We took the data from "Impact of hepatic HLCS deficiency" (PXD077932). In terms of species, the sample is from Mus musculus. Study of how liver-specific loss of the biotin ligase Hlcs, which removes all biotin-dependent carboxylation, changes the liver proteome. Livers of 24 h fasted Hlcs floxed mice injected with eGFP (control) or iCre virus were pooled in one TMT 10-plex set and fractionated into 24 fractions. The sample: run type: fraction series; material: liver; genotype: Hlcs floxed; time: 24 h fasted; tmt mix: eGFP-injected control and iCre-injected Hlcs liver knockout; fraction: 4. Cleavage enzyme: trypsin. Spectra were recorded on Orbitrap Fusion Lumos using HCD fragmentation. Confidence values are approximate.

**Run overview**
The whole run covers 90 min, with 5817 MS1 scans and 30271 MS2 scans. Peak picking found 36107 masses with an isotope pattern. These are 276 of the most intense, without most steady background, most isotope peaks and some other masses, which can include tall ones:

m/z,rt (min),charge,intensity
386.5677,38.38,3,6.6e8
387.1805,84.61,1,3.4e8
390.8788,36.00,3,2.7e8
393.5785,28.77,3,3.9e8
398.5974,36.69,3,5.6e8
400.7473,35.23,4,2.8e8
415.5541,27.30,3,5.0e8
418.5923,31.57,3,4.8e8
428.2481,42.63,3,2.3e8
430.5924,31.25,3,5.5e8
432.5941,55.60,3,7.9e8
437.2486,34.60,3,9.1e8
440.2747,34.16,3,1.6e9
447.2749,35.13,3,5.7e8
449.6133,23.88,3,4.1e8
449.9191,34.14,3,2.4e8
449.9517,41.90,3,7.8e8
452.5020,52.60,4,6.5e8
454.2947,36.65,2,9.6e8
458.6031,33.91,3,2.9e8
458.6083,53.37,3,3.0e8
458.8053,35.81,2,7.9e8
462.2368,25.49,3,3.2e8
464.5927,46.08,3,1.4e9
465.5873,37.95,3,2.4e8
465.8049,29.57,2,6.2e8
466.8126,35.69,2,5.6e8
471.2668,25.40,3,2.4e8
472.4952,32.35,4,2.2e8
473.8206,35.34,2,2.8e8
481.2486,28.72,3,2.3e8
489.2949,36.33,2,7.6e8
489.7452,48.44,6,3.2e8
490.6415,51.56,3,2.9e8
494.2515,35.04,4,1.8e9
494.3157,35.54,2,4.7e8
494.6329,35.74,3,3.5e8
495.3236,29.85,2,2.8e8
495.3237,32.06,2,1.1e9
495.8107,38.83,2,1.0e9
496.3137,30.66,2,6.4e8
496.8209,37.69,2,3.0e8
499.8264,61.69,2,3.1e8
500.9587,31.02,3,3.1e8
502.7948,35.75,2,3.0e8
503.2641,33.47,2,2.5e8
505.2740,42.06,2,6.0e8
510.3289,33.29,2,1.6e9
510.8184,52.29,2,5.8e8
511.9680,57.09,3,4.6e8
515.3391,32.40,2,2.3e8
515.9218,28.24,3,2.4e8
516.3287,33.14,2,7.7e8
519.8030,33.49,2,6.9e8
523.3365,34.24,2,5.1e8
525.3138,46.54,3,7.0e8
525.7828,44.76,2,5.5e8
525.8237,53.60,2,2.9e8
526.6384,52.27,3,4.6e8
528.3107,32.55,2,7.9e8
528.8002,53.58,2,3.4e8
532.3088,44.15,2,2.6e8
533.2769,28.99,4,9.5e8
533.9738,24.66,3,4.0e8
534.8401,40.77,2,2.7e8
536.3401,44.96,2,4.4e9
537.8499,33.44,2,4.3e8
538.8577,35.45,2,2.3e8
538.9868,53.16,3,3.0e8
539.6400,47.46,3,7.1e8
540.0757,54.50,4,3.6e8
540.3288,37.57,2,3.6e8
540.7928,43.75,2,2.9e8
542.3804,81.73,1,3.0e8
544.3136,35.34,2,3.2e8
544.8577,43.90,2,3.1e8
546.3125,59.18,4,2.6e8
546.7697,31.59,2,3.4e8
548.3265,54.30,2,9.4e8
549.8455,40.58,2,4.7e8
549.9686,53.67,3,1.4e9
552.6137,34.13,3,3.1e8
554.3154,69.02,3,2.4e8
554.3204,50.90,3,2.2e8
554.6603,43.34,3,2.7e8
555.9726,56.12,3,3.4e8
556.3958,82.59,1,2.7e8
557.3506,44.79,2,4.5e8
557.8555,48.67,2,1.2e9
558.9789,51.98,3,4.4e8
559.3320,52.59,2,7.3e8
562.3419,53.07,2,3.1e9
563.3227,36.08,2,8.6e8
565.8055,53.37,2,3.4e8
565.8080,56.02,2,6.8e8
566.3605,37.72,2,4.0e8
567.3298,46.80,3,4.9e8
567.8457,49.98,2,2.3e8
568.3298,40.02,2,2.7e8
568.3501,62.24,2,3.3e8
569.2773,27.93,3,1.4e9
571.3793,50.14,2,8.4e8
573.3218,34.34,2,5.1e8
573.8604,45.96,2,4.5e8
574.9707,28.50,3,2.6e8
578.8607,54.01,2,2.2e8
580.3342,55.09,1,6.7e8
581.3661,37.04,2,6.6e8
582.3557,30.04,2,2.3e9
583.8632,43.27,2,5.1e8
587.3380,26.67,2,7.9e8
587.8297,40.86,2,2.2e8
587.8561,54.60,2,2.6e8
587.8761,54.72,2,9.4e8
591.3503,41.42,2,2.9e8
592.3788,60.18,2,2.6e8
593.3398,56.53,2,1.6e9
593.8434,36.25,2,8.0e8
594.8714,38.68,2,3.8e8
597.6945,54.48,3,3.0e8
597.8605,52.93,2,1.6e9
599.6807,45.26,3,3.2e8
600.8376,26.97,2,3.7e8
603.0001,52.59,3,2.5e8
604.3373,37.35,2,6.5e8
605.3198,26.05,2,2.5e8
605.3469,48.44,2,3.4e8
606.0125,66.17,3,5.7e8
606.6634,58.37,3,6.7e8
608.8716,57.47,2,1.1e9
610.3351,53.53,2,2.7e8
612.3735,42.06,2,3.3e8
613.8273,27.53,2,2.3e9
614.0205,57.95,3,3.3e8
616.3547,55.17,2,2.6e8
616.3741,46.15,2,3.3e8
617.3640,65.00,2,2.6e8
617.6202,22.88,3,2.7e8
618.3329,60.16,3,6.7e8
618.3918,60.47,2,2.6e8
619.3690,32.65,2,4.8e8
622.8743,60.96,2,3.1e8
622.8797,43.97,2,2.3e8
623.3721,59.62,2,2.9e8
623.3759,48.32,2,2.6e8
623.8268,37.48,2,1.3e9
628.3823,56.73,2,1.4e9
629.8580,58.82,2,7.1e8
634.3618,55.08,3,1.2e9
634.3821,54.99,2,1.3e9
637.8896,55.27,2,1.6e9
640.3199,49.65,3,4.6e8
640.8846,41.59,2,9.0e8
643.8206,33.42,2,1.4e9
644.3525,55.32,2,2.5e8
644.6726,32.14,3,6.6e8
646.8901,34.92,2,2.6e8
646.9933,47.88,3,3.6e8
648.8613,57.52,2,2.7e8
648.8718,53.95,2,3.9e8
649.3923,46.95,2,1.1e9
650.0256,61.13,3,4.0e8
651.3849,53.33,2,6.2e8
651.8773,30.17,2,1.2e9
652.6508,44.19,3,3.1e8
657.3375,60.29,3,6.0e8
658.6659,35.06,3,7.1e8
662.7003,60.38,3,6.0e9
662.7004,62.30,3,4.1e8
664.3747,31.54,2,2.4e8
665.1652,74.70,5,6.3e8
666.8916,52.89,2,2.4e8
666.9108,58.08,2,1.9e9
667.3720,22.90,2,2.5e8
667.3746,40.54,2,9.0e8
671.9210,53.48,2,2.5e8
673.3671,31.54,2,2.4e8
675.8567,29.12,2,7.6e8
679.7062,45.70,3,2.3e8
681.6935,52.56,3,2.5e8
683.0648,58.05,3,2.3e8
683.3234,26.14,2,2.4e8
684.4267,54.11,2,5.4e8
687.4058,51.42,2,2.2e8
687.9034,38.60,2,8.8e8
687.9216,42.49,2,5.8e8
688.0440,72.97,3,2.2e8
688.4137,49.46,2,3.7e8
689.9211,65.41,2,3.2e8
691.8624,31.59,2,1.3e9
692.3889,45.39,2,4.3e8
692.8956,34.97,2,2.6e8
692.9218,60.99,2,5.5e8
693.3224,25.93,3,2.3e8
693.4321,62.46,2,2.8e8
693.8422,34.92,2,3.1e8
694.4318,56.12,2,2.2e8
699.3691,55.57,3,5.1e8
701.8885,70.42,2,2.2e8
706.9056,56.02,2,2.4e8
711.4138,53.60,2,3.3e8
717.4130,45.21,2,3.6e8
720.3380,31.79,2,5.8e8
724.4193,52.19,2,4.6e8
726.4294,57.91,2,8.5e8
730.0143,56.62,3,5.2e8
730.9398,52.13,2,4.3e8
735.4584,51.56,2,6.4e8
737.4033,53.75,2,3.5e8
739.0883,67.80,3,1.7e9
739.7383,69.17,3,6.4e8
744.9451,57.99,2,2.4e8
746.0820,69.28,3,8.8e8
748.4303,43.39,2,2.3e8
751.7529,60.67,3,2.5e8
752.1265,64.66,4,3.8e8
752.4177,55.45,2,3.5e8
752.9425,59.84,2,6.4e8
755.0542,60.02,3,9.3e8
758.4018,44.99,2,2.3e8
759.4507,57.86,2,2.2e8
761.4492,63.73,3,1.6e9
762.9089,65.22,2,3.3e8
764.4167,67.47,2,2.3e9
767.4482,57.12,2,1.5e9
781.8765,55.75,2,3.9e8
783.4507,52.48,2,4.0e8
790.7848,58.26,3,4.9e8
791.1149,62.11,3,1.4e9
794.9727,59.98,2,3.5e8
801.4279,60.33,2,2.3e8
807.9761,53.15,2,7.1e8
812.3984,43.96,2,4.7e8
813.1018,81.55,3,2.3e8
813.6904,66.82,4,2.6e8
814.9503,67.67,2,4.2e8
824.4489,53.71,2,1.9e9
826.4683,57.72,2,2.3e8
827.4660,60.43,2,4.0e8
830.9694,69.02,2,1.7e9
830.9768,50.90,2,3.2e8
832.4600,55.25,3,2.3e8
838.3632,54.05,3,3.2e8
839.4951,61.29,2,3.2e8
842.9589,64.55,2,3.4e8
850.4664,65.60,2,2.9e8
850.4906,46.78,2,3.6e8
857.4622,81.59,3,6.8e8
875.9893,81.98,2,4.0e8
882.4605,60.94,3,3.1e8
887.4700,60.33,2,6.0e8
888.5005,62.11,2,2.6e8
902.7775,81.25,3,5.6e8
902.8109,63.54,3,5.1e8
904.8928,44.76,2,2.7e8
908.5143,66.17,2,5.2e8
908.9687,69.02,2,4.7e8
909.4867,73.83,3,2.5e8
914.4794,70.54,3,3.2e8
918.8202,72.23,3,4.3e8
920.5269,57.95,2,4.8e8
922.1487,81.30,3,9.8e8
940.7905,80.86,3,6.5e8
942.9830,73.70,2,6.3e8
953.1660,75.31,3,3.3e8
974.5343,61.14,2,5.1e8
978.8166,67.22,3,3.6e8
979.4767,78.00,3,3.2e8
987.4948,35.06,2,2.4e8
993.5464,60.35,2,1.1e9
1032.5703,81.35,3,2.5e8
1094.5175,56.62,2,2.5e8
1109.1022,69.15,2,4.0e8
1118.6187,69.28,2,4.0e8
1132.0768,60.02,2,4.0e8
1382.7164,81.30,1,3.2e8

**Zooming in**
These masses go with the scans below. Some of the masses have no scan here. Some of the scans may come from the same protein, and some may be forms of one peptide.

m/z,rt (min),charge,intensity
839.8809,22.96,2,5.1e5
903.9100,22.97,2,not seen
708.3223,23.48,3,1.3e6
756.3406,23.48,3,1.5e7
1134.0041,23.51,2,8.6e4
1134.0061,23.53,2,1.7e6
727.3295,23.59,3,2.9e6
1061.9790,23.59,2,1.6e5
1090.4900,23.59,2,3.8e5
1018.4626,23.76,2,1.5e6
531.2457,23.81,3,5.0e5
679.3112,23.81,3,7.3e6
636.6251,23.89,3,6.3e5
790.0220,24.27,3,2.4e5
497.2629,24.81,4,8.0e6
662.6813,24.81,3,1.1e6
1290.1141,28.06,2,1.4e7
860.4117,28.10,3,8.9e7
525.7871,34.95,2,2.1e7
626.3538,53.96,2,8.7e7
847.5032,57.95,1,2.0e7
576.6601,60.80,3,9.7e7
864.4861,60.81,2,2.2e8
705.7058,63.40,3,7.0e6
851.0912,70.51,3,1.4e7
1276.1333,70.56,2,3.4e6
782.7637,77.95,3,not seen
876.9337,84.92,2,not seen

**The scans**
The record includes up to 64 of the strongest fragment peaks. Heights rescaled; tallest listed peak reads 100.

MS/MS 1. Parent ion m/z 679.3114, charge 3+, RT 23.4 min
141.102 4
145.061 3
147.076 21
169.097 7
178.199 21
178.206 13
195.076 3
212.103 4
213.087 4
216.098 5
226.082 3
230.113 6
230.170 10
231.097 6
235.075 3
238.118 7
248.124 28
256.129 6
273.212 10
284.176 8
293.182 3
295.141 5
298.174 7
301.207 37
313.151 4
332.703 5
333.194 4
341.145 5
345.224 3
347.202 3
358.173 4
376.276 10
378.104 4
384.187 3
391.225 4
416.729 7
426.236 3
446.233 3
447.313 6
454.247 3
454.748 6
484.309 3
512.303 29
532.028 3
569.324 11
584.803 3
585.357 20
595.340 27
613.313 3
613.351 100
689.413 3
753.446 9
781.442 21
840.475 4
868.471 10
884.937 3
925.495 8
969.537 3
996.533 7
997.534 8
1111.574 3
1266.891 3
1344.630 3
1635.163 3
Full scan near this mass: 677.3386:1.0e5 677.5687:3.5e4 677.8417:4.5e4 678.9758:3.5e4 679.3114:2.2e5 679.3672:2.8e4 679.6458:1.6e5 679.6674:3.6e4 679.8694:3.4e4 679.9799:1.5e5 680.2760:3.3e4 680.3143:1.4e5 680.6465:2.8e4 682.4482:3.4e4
Leading candidate: [TMT6plex]-APNTPASGANGDGSM[Oxidation]SQTQ - 0.99
Labelled peaks: PA-28 internal = 141.102 | SG internal = 145.061 | y1 = 147.076 | PA internal = 169.097 | PN internal = 212.103 | NT internal = 216.098 | y2-18 = 230.113 | tag ion = 230.170 | y2-17 = 231.097 | SM[Oxidation] internal = 235.075 | PAS-18 internal = 238.118 | y2 = 248.124 | PAS internal = 256.129 | a1 = 273.212 | PNT-18 internal = 295.141 | b1 = 301.207 | PNT internal = 313.151 | y3-18 = 358.173 | NTPA internal = 384.187 | a3 = 484.309 | b3 = 512.303 | a4 = 585.357 | b4-18 = 595.340 | b4 = 613.351 | a6 = 753.446 | b6 = 781.442 | a7 = 840.475 | b7 = 868.471 | b8 = 925.495 | b9 = 996.533 | b9 isotope = 997.534

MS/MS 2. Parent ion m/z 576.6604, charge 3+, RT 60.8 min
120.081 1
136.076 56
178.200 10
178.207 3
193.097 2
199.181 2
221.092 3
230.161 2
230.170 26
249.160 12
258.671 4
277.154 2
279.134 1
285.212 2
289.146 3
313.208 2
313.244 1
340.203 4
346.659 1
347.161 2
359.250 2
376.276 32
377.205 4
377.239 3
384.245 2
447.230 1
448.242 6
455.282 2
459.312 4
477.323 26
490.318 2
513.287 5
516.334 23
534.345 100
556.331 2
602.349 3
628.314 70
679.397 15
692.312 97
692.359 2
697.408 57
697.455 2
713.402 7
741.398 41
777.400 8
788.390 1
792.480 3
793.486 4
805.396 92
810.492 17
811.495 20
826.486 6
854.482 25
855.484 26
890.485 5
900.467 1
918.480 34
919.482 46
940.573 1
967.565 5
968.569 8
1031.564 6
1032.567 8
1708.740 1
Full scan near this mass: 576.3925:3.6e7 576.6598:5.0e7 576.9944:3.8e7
Leading candidate: [TMT6plex]-M[Oxidation]AEDLILYGTK[TMT6plex] - 0.99
Labelled peaks: imm(Y) = 136.076 | YG-28 internal = 193.097 | YG internal = 221.092 | y2-18^2+ = 230.161 | tag ion = 230.170 | LY-28 internal = 249.160 | y3-18^2+ = 258.671 | LY internal = 277.154 | y4-18^2+ = 340.203 | y1-17 = 359.250 | y1 = 376.276 | b1 = 377.205 | b2-64 = 384.245 | b2 = 448.242 | y2-18 = 459.312 | y2 = 477.323 | b3-64 = 513.287 | y3-18 = 516.334 | y3 = 534.345 | b4-64 = 628.314 | y4-18 = 679.397 | b4 = 692.312 | y4 = 697.408 | b5-64 = 741.398 | a5 = 777.400 | y5-18 = 792.480 | b5 = 805.396 | y5 = 810.492 | b6-64 = 854.482 | b6-64 isotope = 855.484 | a6 = 890.485 | b6-18 = 900.467 | b6 = 918.480 | b7-64 = 967.565 | b7 = 1031.564

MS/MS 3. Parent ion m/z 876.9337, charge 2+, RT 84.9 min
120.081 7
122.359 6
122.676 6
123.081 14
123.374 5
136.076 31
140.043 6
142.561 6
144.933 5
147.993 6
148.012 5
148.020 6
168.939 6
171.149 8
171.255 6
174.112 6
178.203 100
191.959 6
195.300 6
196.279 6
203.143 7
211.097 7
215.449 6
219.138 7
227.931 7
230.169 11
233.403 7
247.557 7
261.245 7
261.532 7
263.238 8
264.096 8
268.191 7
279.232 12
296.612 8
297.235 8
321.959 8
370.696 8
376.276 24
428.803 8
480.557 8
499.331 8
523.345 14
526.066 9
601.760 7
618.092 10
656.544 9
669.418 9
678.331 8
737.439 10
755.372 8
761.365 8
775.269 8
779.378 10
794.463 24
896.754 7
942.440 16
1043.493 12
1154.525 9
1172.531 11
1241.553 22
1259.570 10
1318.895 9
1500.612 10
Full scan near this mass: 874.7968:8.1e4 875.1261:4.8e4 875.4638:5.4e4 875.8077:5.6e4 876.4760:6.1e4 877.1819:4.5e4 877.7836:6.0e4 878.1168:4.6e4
Leading candidate: unknown
Several fragments fit a peptide of similar m/z: [TMT6plex]-FADDTYTESYISTIGVDFK[TMT6plex] (3+, m/z 877.45): y1 = 376.276 | y2 = 523.345 | b4 = 678.331 | y4 = 737.439 | b5 = 779.378 | y5 = 794.463 | b6 = 942.440 | b7 = 1043.493 | b8 = 1172.531 | b9 = 1259.570

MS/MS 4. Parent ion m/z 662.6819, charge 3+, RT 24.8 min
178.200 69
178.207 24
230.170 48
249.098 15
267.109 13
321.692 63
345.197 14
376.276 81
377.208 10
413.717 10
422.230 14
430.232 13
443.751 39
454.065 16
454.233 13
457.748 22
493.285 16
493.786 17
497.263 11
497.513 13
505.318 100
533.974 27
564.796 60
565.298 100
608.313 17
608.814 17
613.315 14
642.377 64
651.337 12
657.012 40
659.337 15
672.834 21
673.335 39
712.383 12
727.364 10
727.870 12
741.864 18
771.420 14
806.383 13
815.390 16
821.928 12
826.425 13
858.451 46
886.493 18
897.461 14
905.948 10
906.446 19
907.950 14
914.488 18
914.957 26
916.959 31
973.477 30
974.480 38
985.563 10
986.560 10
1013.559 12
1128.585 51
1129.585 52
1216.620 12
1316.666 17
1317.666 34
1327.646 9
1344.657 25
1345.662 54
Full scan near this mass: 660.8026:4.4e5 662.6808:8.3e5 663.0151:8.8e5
Leading candidate: [TMT6plex]-DREVNAVDSEHEK[TMT6plex] - 0.99
Labelled peaks: tag ion = 230.170 | EH-18 internal = 249.098 | EH internal = 267.109 | y3^2+ = 321.692 | b1 = 345.197 | y1 = 376.276 | y4-18^2+ = 377.208 | b5-17^2+ = 413.717 | b5^2+ = 422.230 | b6^2+ = 457.748 | y2 = 505.318 | b8^2+ = 564.796 | b9^2+ = 608.313 | b9^2+ isotope = 608.814 | b3-17 = 613.315 | y3 = 642.377 | precursor-17^3+ = 657.012 | b10^2+ = 672.834 | b4-17 = 712.383 | y4 = 771.420 | b5-17 = 826.425 | y5 = 858.451 | a6 = 886.493 | b6-17 = 897.461 | b6 = 914.488 | y6 = 973.477 | a7 = 985.563 | a7 isotope = 986.560 | b7 = 1013.559 | b8 = 1128.585 | b8 isotope = 1129.585 | a10 = 1316.666 | b10 = 1344.657

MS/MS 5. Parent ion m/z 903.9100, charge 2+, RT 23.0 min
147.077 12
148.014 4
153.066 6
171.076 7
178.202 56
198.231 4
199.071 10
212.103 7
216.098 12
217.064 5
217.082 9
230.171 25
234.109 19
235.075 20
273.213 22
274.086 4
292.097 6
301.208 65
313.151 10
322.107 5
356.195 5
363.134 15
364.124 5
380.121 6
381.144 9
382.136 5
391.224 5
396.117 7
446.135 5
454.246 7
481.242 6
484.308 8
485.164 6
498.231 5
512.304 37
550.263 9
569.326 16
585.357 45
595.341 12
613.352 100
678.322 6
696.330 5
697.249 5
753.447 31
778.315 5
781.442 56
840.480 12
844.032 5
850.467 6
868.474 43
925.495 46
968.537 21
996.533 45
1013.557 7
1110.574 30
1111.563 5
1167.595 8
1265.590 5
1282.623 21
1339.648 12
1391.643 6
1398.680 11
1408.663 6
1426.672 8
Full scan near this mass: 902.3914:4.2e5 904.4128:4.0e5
Compared with scan 1, this peptide measures about 229.11 Da lighter. Recurring here: that scan's b1, b3, b4, b6, b7, b8, b9 and y1.
Leading candidate: [TMT6plex]-APNTPASGANGDGSM[Oxidation]SQ - 0.99
Labelled peaks: y1 = 147.077 | PN internal = 212.103 | y2-18 = 216.098 | SM[Oxidation]-18 internal = 217.064 | y2-17 = 217.082 | tag ion = 230.171 | y2 = 234.109 | SM[Oxidation] internal = 235.075 | a1 = 273.213 | GSM[Oxidation]-18 internal = 274.086 | GSM[Oxidation] internal = 292.097 | b1 = 301.208 | PNT internal = 313.151 | SM[Oxidation]S internal = 322.107 | y3-18 = 363.134 | y3 = 381.144 | PNTPA internal = 481.242 | a3 = 484.308 | PASGAN internal = 498.231 | b3 = 512.304 | a4 = 585.357 | b4-18 = 595.341 | b4 = 613.352 | y7 = 697.249 | a6 = 753.447 | b6 = 781.442 | a7 = 840.480 | b7-18 = 850.467 | b7 = 868.474 | b8 = 925.495 | a9 = 968.537 | b9 = 996.533 | b10 = 1110.574 | b11 = 1167.595 | b12-17 = 1265.590 | b12 = 1282.623 | b13 = 1339.648 | a14 = 1398.680 | b14-18 = 1408.663 | b14 = 1426.672

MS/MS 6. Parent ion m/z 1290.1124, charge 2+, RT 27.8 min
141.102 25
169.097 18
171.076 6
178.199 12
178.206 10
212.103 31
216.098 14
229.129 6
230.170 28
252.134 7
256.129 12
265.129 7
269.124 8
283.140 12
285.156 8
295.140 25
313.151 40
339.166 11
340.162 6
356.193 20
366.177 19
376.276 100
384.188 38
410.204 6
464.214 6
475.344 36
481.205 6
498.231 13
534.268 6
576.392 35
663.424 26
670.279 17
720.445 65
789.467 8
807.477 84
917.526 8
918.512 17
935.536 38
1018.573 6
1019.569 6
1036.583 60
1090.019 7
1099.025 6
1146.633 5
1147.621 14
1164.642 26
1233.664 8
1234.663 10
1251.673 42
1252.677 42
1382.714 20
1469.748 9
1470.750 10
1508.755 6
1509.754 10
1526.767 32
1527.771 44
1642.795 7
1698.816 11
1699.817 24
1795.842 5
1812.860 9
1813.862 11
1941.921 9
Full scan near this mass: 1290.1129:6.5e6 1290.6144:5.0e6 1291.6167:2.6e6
Leading candidate: APNTPASGANGDGSMSQTQSGSTVK[TMT6plex] - 0.99
Labelled peaks: a2 = 141.102 | b2 = 169.097 | PN internal = 212.103 | NT internal = 216.098 | tag ion = 230.170 | PAS internal = 256.129 | b3-18 = 265.129 | b3 = 283.140 | PNT-18 internal = 295.140 | PNT internal = 313.151 | a4 = 356.193 | b4-18 = 366.177 | y1 = 376.276 | b4 = 384.188 | PNTP internal = 410.204 | b5-17 = 464.214 | y2 = 475.344 | PASGAN internal = 498.231 | b6-18 = 534.268 | y3 = 576.392 | y4 = 663.424 | y5 = 720.445 | y6-18 = 789.467 | y6 = 807.477 | y7-18 = 917.526 | y7-17 = 918.512 | y7 = 935.536 | y8-18 = 1018.573 | y8-18 isotope = 1019.569 | y8 = 1036.583 | y21-17^2+ = 1090.019 | y9-18 = 1146.633 | y9-17 = 1147.621 | y9 = 1164.642 | y10-18 = 1233.664 | y10-18 isotope = 1234.663 | y10 = 1251.673 | y10 isotope = 1252.677 | y11 = 1382.714 | y12 = 1469.748 | y12 isotope = 1470.750 | y13-18 = 1508.755 | y13-17 = 1509.754 | y13 = 1526.767 | y13 isotope = 1527.771 | y15 = 1698.816 | y16-17 = 1795.842 | y16 = 1812.860 | y16 isotope = 1813.862

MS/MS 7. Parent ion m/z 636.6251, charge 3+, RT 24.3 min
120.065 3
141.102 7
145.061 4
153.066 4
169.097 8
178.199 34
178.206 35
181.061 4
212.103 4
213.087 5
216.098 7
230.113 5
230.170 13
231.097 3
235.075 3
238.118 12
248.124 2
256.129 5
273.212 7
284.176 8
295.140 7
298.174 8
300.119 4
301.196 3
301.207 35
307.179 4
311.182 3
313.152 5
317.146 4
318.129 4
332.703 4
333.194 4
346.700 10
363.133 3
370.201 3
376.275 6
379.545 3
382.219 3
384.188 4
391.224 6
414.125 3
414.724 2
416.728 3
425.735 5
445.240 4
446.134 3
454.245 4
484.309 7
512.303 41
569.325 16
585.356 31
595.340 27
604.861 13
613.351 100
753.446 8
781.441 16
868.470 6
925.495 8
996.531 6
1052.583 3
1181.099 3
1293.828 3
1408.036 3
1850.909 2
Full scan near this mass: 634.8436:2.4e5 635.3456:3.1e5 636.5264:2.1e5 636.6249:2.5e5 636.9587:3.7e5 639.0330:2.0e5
Against scan 5, this peptide measures about 101.05 Da heavier. Recurring here: scan 5's b1, b3, b4, b6, b7, b8 and b9. Moved by the same mass: that scan's y1 to 248.124 (y2 here).
Leading candidate: [TMT6plex]-APNTPASGANGDGSM[Oxidation]SQT - 0.99
Labelled peaks: y1 = 120.065 | PA-28 internal = 141.102 | SG internal = 145.061 | PA internal = 169.097 | PN internal = 212.103 | NT internal = 216.098 | y2-18 = 230.113 | tag ion = 230.170 | y2-17 = 231.097 | SM[Oxidation] internal = 235.075 | PAS-18 internal = 238.118 | y2 = 248.124 | PAS internal = 256.129 | a1 = 273.212 | PNT-18 internal = 295.140 | b1 = 301.207 | PNT internal = 313.152 | y3-18 = 317.146 | y3-17 = 318.129 | M[Oxidation]SQ internal = 363.133 | NTPA internal = 384.188 | a3 = 484.309 | b3 = 512.303 | a4 = 585.356 | b4-18 = 595.340 | b4 = 613.351 | a6 = 753.446 | b6 = 781.441 | b7 = 868.470 | b8 = 925.495 | b9 = 996.531

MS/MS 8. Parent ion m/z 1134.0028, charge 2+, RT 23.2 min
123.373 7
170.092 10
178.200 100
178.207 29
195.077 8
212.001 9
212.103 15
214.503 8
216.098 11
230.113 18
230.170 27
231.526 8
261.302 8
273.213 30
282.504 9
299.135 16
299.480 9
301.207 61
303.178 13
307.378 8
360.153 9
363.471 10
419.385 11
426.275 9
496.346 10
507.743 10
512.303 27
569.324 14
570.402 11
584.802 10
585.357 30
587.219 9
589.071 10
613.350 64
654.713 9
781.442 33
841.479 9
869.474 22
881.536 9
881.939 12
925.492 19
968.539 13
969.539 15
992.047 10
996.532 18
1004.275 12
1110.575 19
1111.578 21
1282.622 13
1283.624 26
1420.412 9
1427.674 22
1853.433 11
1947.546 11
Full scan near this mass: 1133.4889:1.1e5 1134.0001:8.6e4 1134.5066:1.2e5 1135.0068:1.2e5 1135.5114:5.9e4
Compared with scan 1, this peptide measures about 231.08 Da heavier. Recurring here: scan 1's b1, b3, b4, b6, b8 and b9.
Leading candidate: [TMT6plex]-APNTPASGANGDGSM[Oxidation]SQTQSGS - 0.85
Labelled peaks: ASG internal = 216.098 | tag ion = 230.170 | a1 = 273.213 | b1 = 301.207 | y4-18 = 360.153 | b3 = 512.303 | a4 = 585.357 | b4 = 613.350 | b6 = 781.442 | b8 = 925.492 | a9 = 968.539 | a9 isotope = 969.539 | b9 = 996.532 | b10 = 1110.575 | b10 isotope = 1111.578 | b12 = 1282.622

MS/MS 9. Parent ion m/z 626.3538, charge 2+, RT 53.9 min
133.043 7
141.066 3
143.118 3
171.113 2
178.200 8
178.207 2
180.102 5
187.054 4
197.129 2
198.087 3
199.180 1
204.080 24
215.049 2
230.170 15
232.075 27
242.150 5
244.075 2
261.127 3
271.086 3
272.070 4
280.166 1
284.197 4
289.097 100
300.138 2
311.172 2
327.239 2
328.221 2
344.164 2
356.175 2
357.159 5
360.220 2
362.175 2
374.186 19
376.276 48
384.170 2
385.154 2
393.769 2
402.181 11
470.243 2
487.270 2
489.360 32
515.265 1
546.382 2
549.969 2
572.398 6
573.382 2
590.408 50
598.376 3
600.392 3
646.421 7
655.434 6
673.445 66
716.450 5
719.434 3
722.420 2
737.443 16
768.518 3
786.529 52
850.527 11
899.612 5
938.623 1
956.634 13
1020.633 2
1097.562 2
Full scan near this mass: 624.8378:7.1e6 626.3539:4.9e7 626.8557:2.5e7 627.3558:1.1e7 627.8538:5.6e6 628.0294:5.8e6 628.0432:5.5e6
Leading candidate: C[Carbamidomethyl]AGLLM[Oxidation]TLK[TMT6plex] - 0.99
Labelled peaks: a1 = 133.043 | GL-28 internal = 143.118 | GL internal = 171.113 | a2 = 204.080 | tag ion = 230.170 | b2 = 232.075 | AGL internal = 242.150 | LM[Oxidation] internal = 261.127 | b3-18 = 271.086 | GLL internal = 284.197 | b3 = 289.097 | LM[Oxidation]T-18 internal = 344.164 | y4-18^2+ = 360.220 | LM[Oxidation]T internal = 362.175 | a4 = 374.186 | y1 = 376.276 | b4-18 = 384.170 | b4 = 402.181 | a5 = 487.270 | y2 = 489.360 | b5 = 515.265 | y3-18 = 572.398 | y3-17 = 573.382 | y3 = 590.408 | y4-64 = 673.445 | y4-18 = 719.434 | y4 = 737.443 | y5-64 = 786.529 | y5 = 850.527 | y6-64 = 899.612 | y7-64 = 956.634 | y7 = 1020.633

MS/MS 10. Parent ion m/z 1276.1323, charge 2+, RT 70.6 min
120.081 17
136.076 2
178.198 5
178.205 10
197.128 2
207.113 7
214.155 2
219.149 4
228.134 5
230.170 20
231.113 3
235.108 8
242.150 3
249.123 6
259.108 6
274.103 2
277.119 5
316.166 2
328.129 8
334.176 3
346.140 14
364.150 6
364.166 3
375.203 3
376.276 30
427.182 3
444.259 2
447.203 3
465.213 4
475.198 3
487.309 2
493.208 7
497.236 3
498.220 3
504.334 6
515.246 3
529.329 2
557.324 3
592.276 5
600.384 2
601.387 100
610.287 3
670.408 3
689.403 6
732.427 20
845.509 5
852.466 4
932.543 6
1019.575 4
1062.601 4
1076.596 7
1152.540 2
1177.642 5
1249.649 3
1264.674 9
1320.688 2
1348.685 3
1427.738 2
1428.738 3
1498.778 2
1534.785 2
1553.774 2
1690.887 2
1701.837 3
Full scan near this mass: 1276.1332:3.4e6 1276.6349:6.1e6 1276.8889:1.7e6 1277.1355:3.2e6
Leading candidate: EFSFVQLSDAYSTGSSLMPQK[TMT6plex] - 0.99
Labelled peaks: imm(F) = 120.081 | imm(Y) = 136.076 | FS-28 internal = 207.113 | QL-28 internal = 214.155 | VQ internal = 228.134 | tag ion = 230.170 | FS internal = 235.108 | QL internal = 242.150 | a2 = 249.123 | b2-18 = 259.108 | SDA internal = 274.103 | b2 = 277.119 | SFV-18 internal = 316.166 | SFV internal = 334.176 | b3-18 = 346.140 | b3 = 364.150 | FVQ internal = 375.203 | y1 = 376.276 | y2-17 = 487.309 | b4-18 = 493.208 | y2 = 504.334 | b5-18 = 592.276 | y3 = 601.387 | b5 = 610.287 | y4 = 732.427 | y5 = 845.509 | y6 = 932.543 | y7 = 1019.575 | y8 = 1076.596 | y9 = 1177.642 | y10 = 1264.674 | y11 = 1427.738 | y11 isotope = 1428.738 | y12 = 1498.778

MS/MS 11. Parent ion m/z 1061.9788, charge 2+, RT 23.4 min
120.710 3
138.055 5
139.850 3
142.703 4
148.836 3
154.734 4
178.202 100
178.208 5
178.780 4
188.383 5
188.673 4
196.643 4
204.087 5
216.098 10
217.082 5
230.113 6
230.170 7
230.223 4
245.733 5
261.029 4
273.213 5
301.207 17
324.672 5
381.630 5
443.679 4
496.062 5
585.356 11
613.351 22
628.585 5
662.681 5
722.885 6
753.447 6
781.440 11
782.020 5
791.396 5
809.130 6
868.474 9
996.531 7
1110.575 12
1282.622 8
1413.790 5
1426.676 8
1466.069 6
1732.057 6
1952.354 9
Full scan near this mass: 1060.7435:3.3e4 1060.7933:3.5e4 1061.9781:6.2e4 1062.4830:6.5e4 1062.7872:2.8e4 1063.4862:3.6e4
Against scan 1, the neutral mass is about 87.03 Da heavier. Recurring here: scan 1's b1, b4, b6, b7 and b9.
Leading candidate: [TMT6plex]-APNTPASGANGDGSM[Oxidation]SQTQS - 0.90
Labelled peaks: y2-18 = 216.098 | y2-17 = 217.082 | tag ion = 230.170 | a1 = 273.213 | b1 = 301.207 | a4 = 585.356 | b4 = 613.351 | a6 = 753.447 | b6 = 781.440 | b7 = 868.474 | b9 = 996.531 | b10 = 1110.575 | b12 = 1282.622 | b14 = 1426.676

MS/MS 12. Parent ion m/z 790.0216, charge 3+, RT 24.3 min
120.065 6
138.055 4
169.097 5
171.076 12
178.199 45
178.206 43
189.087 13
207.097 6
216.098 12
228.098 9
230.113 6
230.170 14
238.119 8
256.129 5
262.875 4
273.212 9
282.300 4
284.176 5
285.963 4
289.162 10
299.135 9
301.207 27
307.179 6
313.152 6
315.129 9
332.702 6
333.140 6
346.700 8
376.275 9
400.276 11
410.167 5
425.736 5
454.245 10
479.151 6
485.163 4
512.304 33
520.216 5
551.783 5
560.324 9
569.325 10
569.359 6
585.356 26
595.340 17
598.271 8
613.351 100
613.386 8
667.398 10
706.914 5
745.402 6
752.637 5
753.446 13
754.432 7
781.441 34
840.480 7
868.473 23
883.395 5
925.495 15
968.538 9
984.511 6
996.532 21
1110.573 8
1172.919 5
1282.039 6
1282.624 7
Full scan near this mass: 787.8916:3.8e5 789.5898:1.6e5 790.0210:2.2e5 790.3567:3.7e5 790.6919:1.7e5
Compared with scan 8, this peptide measures about 101.05 Da heavier. Shared peaks include scan 8's b1, b3, b4, b6, b8, b9, b10 and b12.
Leading candidate: [TMT6plex]-APNTPASGANGDGSM[Oxidation]SQTQSGST - 0.99
Labelled peaks: y1 = 120.065 | PA internal = 169.097 | y2-18 = 189.087 | y2 = 207.097 | NT internal = 216.098 | QT internal = 230.113 | tag ion = 230.170 | PAS-18 internal = 238.119 | PAS internal = 256.129 | a1 = 273.212 | b1 = 301.207 | PNT internal = 313.152 | y4-18 = 333.140 | b3 = 512.304 | a4 = 585.356 | b4-18 = 595.340 | b4 = 613.351 | a6 = 753.446 | b6 = 781.441 | a7 = 840.480 | b7 = 868.473 | b8 = 925.495 | a9 = 968.538 | b9 = 996.532 | b10 = 1110.573 | b12 = 1282.624

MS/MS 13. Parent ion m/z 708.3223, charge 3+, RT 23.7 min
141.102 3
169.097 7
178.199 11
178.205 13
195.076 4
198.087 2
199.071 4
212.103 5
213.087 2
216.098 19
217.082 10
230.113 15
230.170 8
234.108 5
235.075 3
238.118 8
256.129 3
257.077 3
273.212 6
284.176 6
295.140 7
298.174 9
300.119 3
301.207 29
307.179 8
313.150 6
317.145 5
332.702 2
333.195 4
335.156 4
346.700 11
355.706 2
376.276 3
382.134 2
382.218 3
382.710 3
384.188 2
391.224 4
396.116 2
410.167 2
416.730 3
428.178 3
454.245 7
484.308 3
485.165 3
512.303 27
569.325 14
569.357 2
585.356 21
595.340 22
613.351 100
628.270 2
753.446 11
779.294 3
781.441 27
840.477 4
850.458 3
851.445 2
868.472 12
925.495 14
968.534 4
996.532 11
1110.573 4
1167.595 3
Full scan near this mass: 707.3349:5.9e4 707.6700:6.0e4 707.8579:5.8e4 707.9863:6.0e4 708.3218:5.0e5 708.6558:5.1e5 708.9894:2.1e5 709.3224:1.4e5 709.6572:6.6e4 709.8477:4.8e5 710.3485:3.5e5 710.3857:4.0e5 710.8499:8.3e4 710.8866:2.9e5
Same neutral mass as scan 11, at another charge and at about the same time. The peaks in common include scan 11's b1, b4, b6, b7, b9 and b10.
Leading candidate: [TMT6plex]-APNTPASGANGDGSM[Oxidation]SQTQS - 0.99
Labelled peaks: PA-28 internal = 141.102 | PA internal = 169.097 | PN internal = 212.103 | y2-18 = 216.098 | y2-17 = 217.082 | QT internal = 230.113 | tag ion = 230.170 | y2 = 234.108 | SM[Oxidation] internal = 235.075 | PAS-18 internal = 238.118 | PAS internal = 256.129 | a1 = 273.212 | PNT-18 internal = 295.140 | b1 = 301.207 | PNT internal = 313.150 | y3-18 = 317.145 | y3 = 335.156 | NTPA internal = 384.188 | a3 = 484.308 | b3 = 512.303 | a4 = 585.356 | b4-18 = 595.340 | b4 = 613.351 | a6 = 753.446 | b6 = 781.441 | a7 = 840.477 | b7-18 = 850.458 | b7-17 = 851.445 | b7 = 868.472 | b8 = 925.495 | a9 = 968.534 | b9 = 996.532 | b10 = 1110.573 | b11 = 1167.595

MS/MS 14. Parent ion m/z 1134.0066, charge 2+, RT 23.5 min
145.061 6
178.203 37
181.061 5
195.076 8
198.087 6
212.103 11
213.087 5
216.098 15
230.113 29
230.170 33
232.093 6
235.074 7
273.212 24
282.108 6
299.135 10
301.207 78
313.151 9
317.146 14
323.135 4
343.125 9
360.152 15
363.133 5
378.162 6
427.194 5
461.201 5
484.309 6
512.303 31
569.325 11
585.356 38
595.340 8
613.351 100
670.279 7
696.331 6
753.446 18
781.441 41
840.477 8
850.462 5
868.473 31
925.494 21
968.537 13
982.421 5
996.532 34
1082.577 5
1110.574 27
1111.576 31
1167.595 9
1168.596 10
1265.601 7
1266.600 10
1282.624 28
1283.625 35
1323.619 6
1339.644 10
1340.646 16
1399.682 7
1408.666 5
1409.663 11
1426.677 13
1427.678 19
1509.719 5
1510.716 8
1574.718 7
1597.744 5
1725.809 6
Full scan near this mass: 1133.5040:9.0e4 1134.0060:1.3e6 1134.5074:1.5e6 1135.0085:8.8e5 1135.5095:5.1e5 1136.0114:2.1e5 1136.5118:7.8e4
Same precursor as scan 8 and at about the same time. The peaks in common include that scan's b1, b3, b4, b6, b8, b9, b10 and b12.
Leading candidate: [TMT6plex]-APNTPASGANGDGSM[Oxidation]SQTQSGS - 0.99
Labelled peaks: y2-18 = 145.061 | NT-18 internal = 198.087 | PN internal = 212.103 | NT internal = 216.098 | QT internal = 230.113 | tag ion = 230.170 | y3-18 = 232.093 | SM[Oxidation] internal = 235.074 | a1 = 273.212 | SQT-18 internal = 299.135 | b1 = 301.207 | PNT internal = 313.151 | SQT internal = 317.146 | y4-18 = 360.152 | M[Oxidation]SQ internal = 363.133 | y4 = 378.162 | y5-18 = 461.201 | a3 = 484.309 | b3 = 512.303 | a4 = 585.356 | b4-18 = 595.340 | b4 = 613.351 | a6 = 753.446 | b6 = 781.441 | a7 = 840.477 | b7-18 = 850.462 | b7 = 868.473 | b8 = 925.494 | a9 = 968.537 | b9 = 996.532 | a10 = 1082.577 | b10 = 1110.574 | b10 isotope = 1111.576 | b11 = 1167.595 | b11 isotope = 1168.596 | b12-17 = 1265.601 | b12-17 isotope = 1266.600 | b12 = 1282.624 | b12 isotope = 1283.625 | b13 = 1339.644 | b13 isotope = 1340.646 | b14-18 = 1408.666 | b14 = 1426.677 | b14 isotope = 1427.678 | b15-64 = 1509.719 | b15-64 isotope = 1510.716

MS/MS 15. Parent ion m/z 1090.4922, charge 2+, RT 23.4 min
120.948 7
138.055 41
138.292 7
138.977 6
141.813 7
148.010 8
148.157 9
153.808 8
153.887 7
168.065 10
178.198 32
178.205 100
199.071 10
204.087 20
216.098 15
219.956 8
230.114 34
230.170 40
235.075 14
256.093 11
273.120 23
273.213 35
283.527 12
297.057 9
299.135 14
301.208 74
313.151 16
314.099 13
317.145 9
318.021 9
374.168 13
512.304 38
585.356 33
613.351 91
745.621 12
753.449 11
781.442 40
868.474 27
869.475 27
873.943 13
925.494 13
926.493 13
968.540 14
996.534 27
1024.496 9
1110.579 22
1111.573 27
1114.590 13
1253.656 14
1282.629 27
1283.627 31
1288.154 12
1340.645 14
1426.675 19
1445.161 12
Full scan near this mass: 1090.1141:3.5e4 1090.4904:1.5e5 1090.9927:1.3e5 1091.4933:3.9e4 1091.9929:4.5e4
Against scan 13, this peptide measures about 57.02 Da heavier. Recurring here: scan 13's b1, b3, b4, b6, b7, b8, b9 and b10.
Leading candidate: [TMT6plex]-APNTPASGANGDGSM[Oxidation]SQTQSG - 0.99
Labelled peaks: ASG internal = 216.098 | tag ion = 230.170 | y3-18 = 273.120 | a1 = 273.213 | SQT-18 internal = 299.135 | b1 = 301.208 | PNT internal = 313.151 | SQT internal = 317.145 | y4-18 = 374.168 | b3 = 512.304 | a4 = 585.356 | b4 = 613.351 | a6 = 753.449 | b6 = 781.442 | b7 = 868.474 | b7 isotope = 869.475 | b8 = 925.494 | b8 isotope = 926.493 | a9 = 968.540 | b9 = 996.534 | b10 = 1110.579 | b10 isotope = 1111.573 | b12 = 1282.629 | b12 isotope = 1283.627 | b14 = 1426.675

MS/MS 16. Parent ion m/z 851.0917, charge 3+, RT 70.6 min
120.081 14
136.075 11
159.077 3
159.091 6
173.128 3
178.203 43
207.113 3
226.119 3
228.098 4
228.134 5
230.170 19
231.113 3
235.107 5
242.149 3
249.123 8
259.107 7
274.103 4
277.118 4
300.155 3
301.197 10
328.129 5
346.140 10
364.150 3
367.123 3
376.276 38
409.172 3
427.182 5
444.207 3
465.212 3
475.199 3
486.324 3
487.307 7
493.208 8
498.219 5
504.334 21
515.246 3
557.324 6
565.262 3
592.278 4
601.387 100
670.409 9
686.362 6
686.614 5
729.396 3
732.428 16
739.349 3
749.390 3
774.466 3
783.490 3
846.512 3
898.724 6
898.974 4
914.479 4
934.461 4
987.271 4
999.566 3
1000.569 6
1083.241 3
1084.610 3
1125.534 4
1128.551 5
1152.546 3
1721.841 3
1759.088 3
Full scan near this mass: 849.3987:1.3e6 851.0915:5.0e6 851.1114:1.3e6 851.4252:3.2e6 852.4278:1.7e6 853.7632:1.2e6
The same neutral mass as scan 10, in a different charge state and at about the same time. Shared peaks include scan 10's b2, b3, y1, y2, y3 and y4.
Leading candidate: EFSFVQLSDAYSTGSSLMPQK[TMT6plex] - 0.90
Labelled peaks: imm(F) = 120.081 | imm(Y) = 136.075 | TG internal = 159.077 | FS-28 internal = 207.113 | PQ internal = 226.119 | VQ internal = 228.134 | tag ion = 230.170 | FS internal = 235.107 | QL internal = 242.149 | a2 = 249.123 | b2-18 = 259.107 | SDA internal = 274.103 | b2 = 277.118 | y3^2+ = 301.197 | b3-18 = 346.140 | b3 = 364.150 | y1 = 376.276 | YSTG internal = 409.172 | QLSD internal = 444.207 | y2-18 = 486.324 | y2-17 = 487.307 | b4-18 = 493.208 | y2 = 504.334 | b5-18 = 592.278 | y3 = 601.387 | y4 = 732.428

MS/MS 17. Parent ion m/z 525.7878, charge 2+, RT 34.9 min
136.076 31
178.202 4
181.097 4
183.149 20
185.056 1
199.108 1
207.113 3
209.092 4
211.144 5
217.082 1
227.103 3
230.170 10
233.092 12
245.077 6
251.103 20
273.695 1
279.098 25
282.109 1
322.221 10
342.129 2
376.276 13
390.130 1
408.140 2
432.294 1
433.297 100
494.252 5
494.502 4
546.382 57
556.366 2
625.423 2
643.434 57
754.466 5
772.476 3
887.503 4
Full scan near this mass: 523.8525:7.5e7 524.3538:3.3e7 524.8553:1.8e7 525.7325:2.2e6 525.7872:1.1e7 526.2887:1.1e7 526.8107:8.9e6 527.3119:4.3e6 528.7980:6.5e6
Leading candidate: YDEPLGK[TMT6plex] - 0.99
Labelled peaks: imm(Y) = 136.076 | PL-28 internal = 183.149 | EP-28 internal = 199.108 | EP-18 internal = 209.092 | PL internal = 211.144 | DE-28 internal = 217.082 | EP internal = 227.103 | tag ion = 230.170 | DE internal = 245.077 | a2 = 251.103 | b2 = 279.098 | y4^2+ = 322.221 | DEP internal = 342.129 | y1 = 376.276 | b3-18 = 390.130 | b3 = 408.140 | y2 = 433.297 | y3 = 546.382 | y4-18 = 625.423 | y4 = 643.434 | y5-18 = 754.466 | y5 = 772.476 | y6 = 887.503

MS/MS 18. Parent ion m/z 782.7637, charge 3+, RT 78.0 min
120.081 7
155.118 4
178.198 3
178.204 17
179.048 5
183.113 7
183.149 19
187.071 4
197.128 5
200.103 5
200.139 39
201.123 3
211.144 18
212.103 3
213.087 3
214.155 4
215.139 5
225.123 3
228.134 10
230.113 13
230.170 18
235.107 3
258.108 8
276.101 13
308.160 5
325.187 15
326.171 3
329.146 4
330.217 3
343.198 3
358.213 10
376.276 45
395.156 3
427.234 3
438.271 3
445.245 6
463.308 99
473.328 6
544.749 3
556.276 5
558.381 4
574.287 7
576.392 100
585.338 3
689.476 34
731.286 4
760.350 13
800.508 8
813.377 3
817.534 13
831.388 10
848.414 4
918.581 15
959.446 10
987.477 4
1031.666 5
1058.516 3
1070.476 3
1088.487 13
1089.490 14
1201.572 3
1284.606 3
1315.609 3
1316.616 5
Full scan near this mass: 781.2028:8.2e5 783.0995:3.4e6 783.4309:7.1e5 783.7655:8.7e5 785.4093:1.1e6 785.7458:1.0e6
Leading candidate: NLPLFSEGEAQELTQILSK[TMT6plex] - 0.99
Labelled peaks: imm(F) = 120.081 | LS-18 internal = 183.113 | LP-28 internal = 183.149 | EG internal = 187.071 | LT-18 internal = 197.128 | AQ internal = 200.103 | a2 = 200.139 | LS internal = 201.123 | LP internal = 211.144 | TQ-18 internal = 212.103 | LT internal = 215.139 | b2 = 228.134 | TQ internal = 230.113 | tag ion = 230.170 | FS internal = 235.107 | QE internal = 258.108 | b3-17 = 308.160 | b3 = 325.187 | EAQ internal = 329.146 | LTQ internal = 343.198 | PLF internal = 358.213 | y1 = 376.276 | b4 = 438.271 | PLFS internal = 445.245 | y2 = 463.308 | y3-18 = 558.381 | PLFSE internal = 574.287 | y3 = 576.392 | b5 = 585.338 | y4 = 689.476 | y5-17 = 800.508 | y5 = 817.534 | y6 = 918.581 | b9 = 987.477 | y7 = 1031.666 | b10 = 1058.516 | b12 = 1315.609 | b12 isotope = 1316.616

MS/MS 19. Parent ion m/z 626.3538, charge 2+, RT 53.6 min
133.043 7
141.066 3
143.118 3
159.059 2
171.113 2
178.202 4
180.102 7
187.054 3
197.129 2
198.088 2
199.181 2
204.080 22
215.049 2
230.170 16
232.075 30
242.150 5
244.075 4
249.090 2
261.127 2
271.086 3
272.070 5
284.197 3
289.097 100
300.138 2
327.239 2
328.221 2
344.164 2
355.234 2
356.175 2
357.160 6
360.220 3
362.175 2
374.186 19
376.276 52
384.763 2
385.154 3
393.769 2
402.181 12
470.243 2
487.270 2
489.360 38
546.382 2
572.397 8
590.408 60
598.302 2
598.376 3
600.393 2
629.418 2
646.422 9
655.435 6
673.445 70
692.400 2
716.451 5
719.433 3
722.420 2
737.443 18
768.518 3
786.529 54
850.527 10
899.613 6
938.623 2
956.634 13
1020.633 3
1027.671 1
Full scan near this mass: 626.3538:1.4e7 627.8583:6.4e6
Same precursor as scan 9 and at about the same time. The peaks in common include scan 9's b3, b4, y1, y2, y3, y4, y5 and y7.
Leading candidate: C[Carbamidomethyl]AGLLM[Oxidation]TLK[TMT6plex] - 0.99
Labelled peaks: a1 = 133.043 | GL-28 internal = 143.118 | GL internal = 171.113 | a2 = 204.080 | tag ion = 230.170 | b2 = 232.075 | AGL internal = 242.150 | M[Oxidation]T internal = 249.090 | LM[Oxidation] internal = 261.127 | b3-18 = 271.086 | GLL internal = 284.197 | b3 = 289.097 | LM[Oxidation]T-18 internal = 344.164 | AGLL internal = 355.234 | y4-18^2+ = 360.220 | LM[Oxidation]T internal = 362.175 | a4 = 374.186 | y1 = 376.276 | b4 = 402.181 | y2 = 489.360 | y3-18 = 572.397 | y3 = 590.408 | b6-64 = 598.302 | y4-64 = 673.445 | y4-18 = 719.433 | y4 = 737.443 | y5-64 = 786.529 | y5 = 850.527 | y6-64 = 899.613 | y7-64 = 956.634 | y7 = 1020.633 | y8-64 = 1027.671

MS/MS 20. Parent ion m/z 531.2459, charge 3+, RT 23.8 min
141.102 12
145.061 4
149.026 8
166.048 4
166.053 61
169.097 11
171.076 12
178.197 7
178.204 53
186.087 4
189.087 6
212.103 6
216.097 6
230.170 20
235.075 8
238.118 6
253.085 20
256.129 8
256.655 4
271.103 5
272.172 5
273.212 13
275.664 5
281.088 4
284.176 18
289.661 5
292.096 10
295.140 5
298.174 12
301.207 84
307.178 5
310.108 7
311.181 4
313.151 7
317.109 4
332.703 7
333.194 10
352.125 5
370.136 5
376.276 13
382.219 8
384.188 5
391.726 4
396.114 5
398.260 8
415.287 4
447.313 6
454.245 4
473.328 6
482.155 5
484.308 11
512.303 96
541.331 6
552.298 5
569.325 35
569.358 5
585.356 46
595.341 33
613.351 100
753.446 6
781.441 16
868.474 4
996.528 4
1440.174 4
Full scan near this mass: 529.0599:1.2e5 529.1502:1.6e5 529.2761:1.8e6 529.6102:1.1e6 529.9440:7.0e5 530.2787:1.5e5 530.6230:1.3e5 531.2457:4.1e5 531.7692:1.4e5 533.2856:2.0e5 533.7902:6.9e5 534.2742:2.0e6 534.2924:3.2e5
Relative to scan 5, this peptide measures about 215.09 Da lighter. Recurring here: scan 5's b1, b3, b4, b6, b7 and b9. Shifted by that mass: scan 5's y3 to 166.053 (y1 here), y7 to 482.155 (y5 here).
Leading candidate: [TMT6plex]-APNTPASGANGDGSM[Oxidation] - 0.99
Labelled peaks: PA-28 internal = 141.102 | SG internal = 145.061 | y1 = 166.053 | PA internal = 169.097 | AN internal = 186.087 | y2-64 = 189.087 | PN internal = 212.103 | NT internal = 216.097 | tag ion = 230.170 | y2-18 = 235.075 | PAS-18 internal = 238.118 | y2 = 253.085 | PAS internal = 256.129 | a1 = 273.212 | y3-18 = 292.096 | PNT-18 internal = 295.140 | b1 = 301.207 | y3 = 310.108 | PNT internal = 313.151 | GDGS internal = 317.109 | NTPA internal = 384.188 | b2 = 398.260 | y5 = 482.155 | a3 = 484.308 | b3 = 512.303 | a4 = 585.356 | b4-18 = 595.341 | b4 = 613.351 | a6 = 753.446 | b6 = 781.441 | b7 = 868.474 | b9 = 996.528

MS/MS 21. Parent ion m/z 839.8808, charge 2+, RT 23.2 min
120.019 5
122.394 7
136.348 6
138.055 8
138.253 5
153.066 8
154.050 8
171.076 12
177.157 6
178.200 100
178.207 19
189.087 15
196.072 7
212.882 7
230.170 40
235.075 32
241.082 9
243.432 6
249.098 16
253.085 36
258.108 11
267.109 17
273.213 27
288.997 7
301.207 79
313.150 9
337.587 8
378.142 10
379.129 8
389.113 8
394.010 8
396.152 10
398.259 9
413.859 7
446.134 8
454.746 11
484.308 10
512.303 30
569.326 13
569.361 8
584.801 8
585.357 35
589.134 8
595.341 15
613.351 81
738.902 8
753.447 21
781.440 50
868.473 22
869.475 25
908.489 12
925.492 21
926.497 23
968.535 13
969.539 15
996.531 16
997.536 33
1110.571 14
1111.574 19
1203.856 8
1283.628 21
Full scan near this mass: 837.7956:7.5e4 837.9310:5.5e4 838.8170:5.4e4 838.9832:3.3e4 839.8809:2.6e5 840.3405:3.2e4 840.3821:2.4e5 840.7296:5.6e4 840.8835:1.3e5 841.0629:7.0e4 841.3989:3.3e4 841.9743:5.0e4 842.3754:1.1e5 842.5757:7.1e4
Against scan 20, the neutral mass is about 87.03 Da heavier. Recurring here: that scan's b1, b2, b3, b4, b6, b7 and b9. Shifted by that mass: that scan's y1 to 253.085 (y2 here).
Leading candidate: [TMT6plex]-APNTPASGANGDGSM[Oxidation]S - 0.99
Labelled peaks: y2-64 = 189.087 | tag ion = 230.170 | y2-18 = 235.075 | y2 = 253.085 | a1 = 273.213 | b1 = 301.207 | PNT internal = 313.150 | y4-18 = 379.129 | b2 = 398.259 | a3 = 484.308 | b3 = 512.303 | a4 = 585.357 | b4-18 = 595.341 | b4 = 613.351 | a6 = 753.447 | b6 = 781.440 | b7 = 868.473 | b8 = 925.492 | b8 isotope = 926.497 | a9 = 968.535 | a9 isotope = 969.539 | b9 = 996.531 | b10 = 1110.571 | b10 isotope = 1111.574

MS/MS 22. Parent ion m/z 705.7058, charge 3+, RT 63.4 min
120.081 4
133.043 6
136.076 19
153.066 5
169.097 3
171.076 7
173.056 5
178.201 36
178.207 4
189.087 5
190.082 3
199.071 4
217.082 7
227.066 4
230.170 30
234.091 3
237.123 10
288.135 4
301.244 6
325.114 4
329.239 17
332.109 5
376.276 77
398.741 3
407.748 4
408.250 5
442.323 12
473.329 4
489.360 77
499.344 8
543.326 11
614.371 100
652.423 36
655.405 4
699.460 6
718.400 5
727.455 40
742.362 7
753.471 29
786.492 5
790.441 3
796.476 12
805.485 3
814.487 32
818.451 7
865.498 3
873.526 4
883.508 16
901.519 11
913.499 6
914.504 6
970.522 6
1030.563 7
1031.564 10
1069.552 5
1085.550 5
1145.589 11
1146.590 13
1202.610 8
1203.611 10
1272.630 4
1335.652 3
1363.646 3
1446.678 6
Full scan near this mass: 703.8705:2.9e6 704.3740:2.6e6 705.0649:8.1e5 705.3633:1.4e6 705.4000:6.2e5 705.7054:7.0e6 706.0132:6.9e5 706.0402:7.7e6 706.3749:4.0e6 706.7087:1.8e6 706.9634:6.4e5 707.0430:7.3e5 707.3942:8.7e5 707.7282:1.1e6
Leading candidate: [TMT6plex]-VLGDLSSEDGC[Carbamidomethyl]TYLK[TMT6plex] - 0.99
Labelled peaks: imm(C(cam)) = 133.043 | imm(Y) = 136.076 | GD internal = 173.056 | SE-28 internal = 189.087 | SE-18 internal = 199.071 | SE internal = 217.082 | tag ion = 230.170 | a1 = 301.244 | b1 = 329.239 | SED internal = 332.109 | y1 = 376.276 | b2 = 442.323 | y2 = 489.360 | b3 = 499.344 | b4 = 614.371 | y3 = 652.423 | a5 = 699.460 | b5 = 727.455 | y11-18^2+ = 742.362 | y4 = 753.471 | a6 = 786.492 | b6-18 = 796.476 | b6 = 814.487 | a7 = 873.526 | b7-18 = 883.508 | b7 = 901.519 | y5 = 913.499 | y5 isotope = 914.504 | y6 = 970.522 | b8 = 1030.563 | y7 = 1085.550 | b9 = 1145.589 | b9 isotope = 1146.590 | b10 = 1202.610 | b10 isotope = 1203.611

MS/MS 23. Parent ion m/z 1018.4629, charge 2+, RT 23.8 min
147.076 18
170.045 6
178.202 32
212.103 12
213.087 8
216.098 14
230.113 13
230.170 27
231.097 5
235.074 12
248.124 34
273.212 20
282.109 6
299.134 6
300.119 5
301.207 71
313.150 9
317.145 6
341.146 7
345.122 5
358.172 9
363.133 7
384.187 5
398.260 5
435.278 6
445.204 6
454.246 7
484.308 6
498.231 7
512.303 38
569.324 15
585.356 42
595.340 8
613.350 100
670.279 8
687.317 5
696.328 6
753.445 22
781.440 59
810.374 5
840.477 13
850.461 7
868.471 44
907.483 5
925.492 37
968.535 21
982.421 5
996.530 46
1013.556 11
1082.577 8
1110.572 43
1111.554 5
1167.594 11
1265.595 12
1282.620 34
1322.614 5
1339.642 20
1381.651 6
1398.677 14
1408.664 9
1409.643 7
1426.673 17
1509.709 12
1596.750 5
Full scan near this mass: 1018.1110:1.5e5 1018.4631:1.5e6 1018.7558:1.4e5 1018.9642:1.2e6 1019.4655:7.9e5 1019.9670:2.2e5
The same neutral mass as scan 1, at another charge and at about the same time. The peaks in common include scan 1's b3, b4, b6, b7, b8, b9, y1 and y2.
Leading candidate: [TMT6plex]-APNTPASGANGDGSM[Oxidation]SQTQ - 0.99
Labelled peaks: y1 = 147.076 | PN internal = 212.103 | NT internal = 216.098 | y2-18 = 230.113 | tag ion = 230.170 | y2-17 = 231.097 | SM[Oxidation] internal = 235.074 | y2 = 248.124 | a1 = 273.212 | SQT-18 internal = 299.134 | b1 = 301.207 | PNT internal = 313.150 | SQT internal = 317.145 | M[Oxidation]SQ-18 internal = 345.122 | y3-18 = 358.172 | M[Oxidation]SQ internal = 363.133 | NTPA internal = 384.187 | b2 = 398.260 | y4-18 = 445.204 | a3 = 484.308 | PASGAN internal = 498.231 | b3 = 512.303 | a4 = 585.356 | b4-18 = 595.340 | b4 = 613.350 | a6 = 753.445 | b6 = 781.440 | a7 = 840.477 | b7-18 = 850.461 | b7 = 868.471 | b8-18 = 907.483 | b8 = 925.492 | a9 = 968.535 | b9 = 996.530 | a10 = 1082.577 | b10 = 1110.572 | b11 = 1167.594 | b12-17 = 1265.595 | b12 = 1282.620 | b13-17 = 1322.614 | b13 = 1339.642 | a14 = 1398.677 | b14-18 = 1408.664 | b14-17 = 1409.643 | b14 = 1426.673 | b15-64 = 1509.709 | b16-64 = 1596.750

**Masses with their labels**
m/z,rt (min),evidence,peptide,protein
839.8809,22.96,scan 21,[TMT6plex]-APNTPASGANGDGSM[Oxidation]S,"Protease 1 (P15636) of Achromobacter lyticus, a contaminant"
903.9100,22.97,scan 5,[TMT6plex]-APNTPASGANGDGSM[Oxidation]SQ,"Protease 1 (P15636) of Achromobacter lyticus, a contaminant"
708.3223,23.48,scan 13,[TMT6plex]-APNTPASGANGDGSM[Oxidation]SQTQS,"Protease 1 (P15636) of Achromobacter lyticus, a contaminant"
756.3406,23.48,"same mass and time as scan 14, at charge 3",[TMT6plex]-APNTPASGANGDGSM[Oxidation]SQTQSGS,"Protease 1 (P15636) of Achromobacter lyticus, a contaminant"
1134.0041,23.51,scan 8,[TMT6plex]-APNTPASGANGDGSM[Oxidation]SQTQSGS,"Protease 1 (P15636) of Achromobacter lyticus, a contaminant"
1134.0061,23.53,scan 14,[TMT6plex]-APNTPASGANGDGSM[Oxidation]SQTQSGS,"Protease 1 (P15636) of Achromobacter lyticus, a contaminant"
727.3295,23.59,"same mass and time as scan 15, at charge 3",[TMT6plex]-APNTPASGANGDGSM[Oxidation]SQTQSG,"Protease 1 (P15636) of Achromobacter lyticus, a contaminant"
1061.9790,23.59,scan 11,[TMT6plex]-APNTPASGANGDGSM[Oxidation]SQTQS,"Protease 1 (P15636) of Achromobacter lyticus, a contaminant"
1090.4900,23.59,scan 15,[TMT6plex]-APNTPASGANGDGSM[Oxidation]SQTQSG,"Protease 1 (P15636) of Achromobacter lyticus, a contaminant"
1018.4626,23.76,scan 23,[TMT6plex]-APNTPASGANGDGSM[Oxidation]SQTQ,"Protease 1 (P15636) of Achromobacter lyticus, a contaminant"
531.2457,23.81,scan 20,[TMT6plex]-APNTPASGANGDGSM[Oxidation],"Protease 1 (P15636) of Achromobacter lyticus, a contaminant"
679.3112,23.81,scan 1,[TMT6plex]-APNTPASGANGDGSM[Oxidation]SQTQ,"Protease 1 (P15636) of Achromobacter lyticus, a contaminant"
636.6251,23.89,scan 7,[TMT6plex]-APNTPASGANGDGSM[Oxidation]SQT,"Protease 1 (P15636) of Achromobacter lyticus, a contaminant"
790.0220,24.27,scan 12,[TMT6plex]-APNTPASGANGDGSM[Oxidation]SQTQSGST,"Protease 1 (P15636) of Achromobacter lyticus, a contaminant"
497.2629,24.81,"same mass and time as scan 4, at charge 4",[TMT6plex]-DREVNAVDSEHEK[TMT6plex],Ide
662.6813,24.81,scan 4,[TMT6plex]-DREVNAVDSEHEK[TMT6plex],Ide
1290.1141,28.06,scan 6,APNTPASGANGDGSMSQTQSGSTVK[TMT6plex],"Protease 1 (P15636) of Achromobacter lyticus, a contaminant"
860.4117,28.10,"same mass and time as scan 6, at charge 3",APNTPASGANGDGSMSQTQSGSTVK[TMT6plex],"Protease 1 (P15636) of Achromobacter lyticus, a contaminant"
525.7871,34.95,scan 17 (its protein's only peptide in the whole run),YDEPLGK[TMT6plex],Tbcb (rests on one peptide)
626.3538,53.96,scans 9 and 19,C[Carbamidomethyl]AGLLM[Oxidation]TLK[TMT6plex],Asl
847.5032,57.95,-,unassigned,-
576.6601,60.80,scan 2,[TMT6plex]-M[Oxidation]AEDLILYGTK[TMT6plex],Asl
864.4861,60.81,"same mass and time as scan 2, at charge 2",[TMT6plex]-M[Oxidation]AEDLILYGTK[TMT6plex],Asl
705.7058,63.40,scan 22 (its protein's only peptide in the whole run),[TMT6plex]-VLGDLSSEDGC[Carbamidomethyl]TYLK[TMT6plex],Mccc1 (rests on one peptide)
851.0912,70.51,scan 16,EFSFVQLSDAYSTGSSLMPQK[TMT6plex],Asl
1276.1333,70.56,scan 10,EFSFVQLSDAYSTGSSLMPQK[TMT6plex],Asl
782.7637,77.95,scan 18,NLPLFSEGEAQELTQILSK[TMT6plex],Snap47
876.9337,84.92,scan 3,unassigned,-

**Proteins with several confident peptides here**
- Scans 1, 5, 6, 7, 8, 11, 12, 13, 14, 15, 20, 21 and 23: 10 peptides of Protease 1 (P15636, Achromobacter lyticus), a common contaminant. These scans cover residues 287-311 of its 653 residues.
- Scans 2, 9, 10, 16 and 19: 3 peptides of Argininosuccinate lyase (Asl, Q91YI0). These scans cover residues 256-287 and 307-315 of its 464 residues.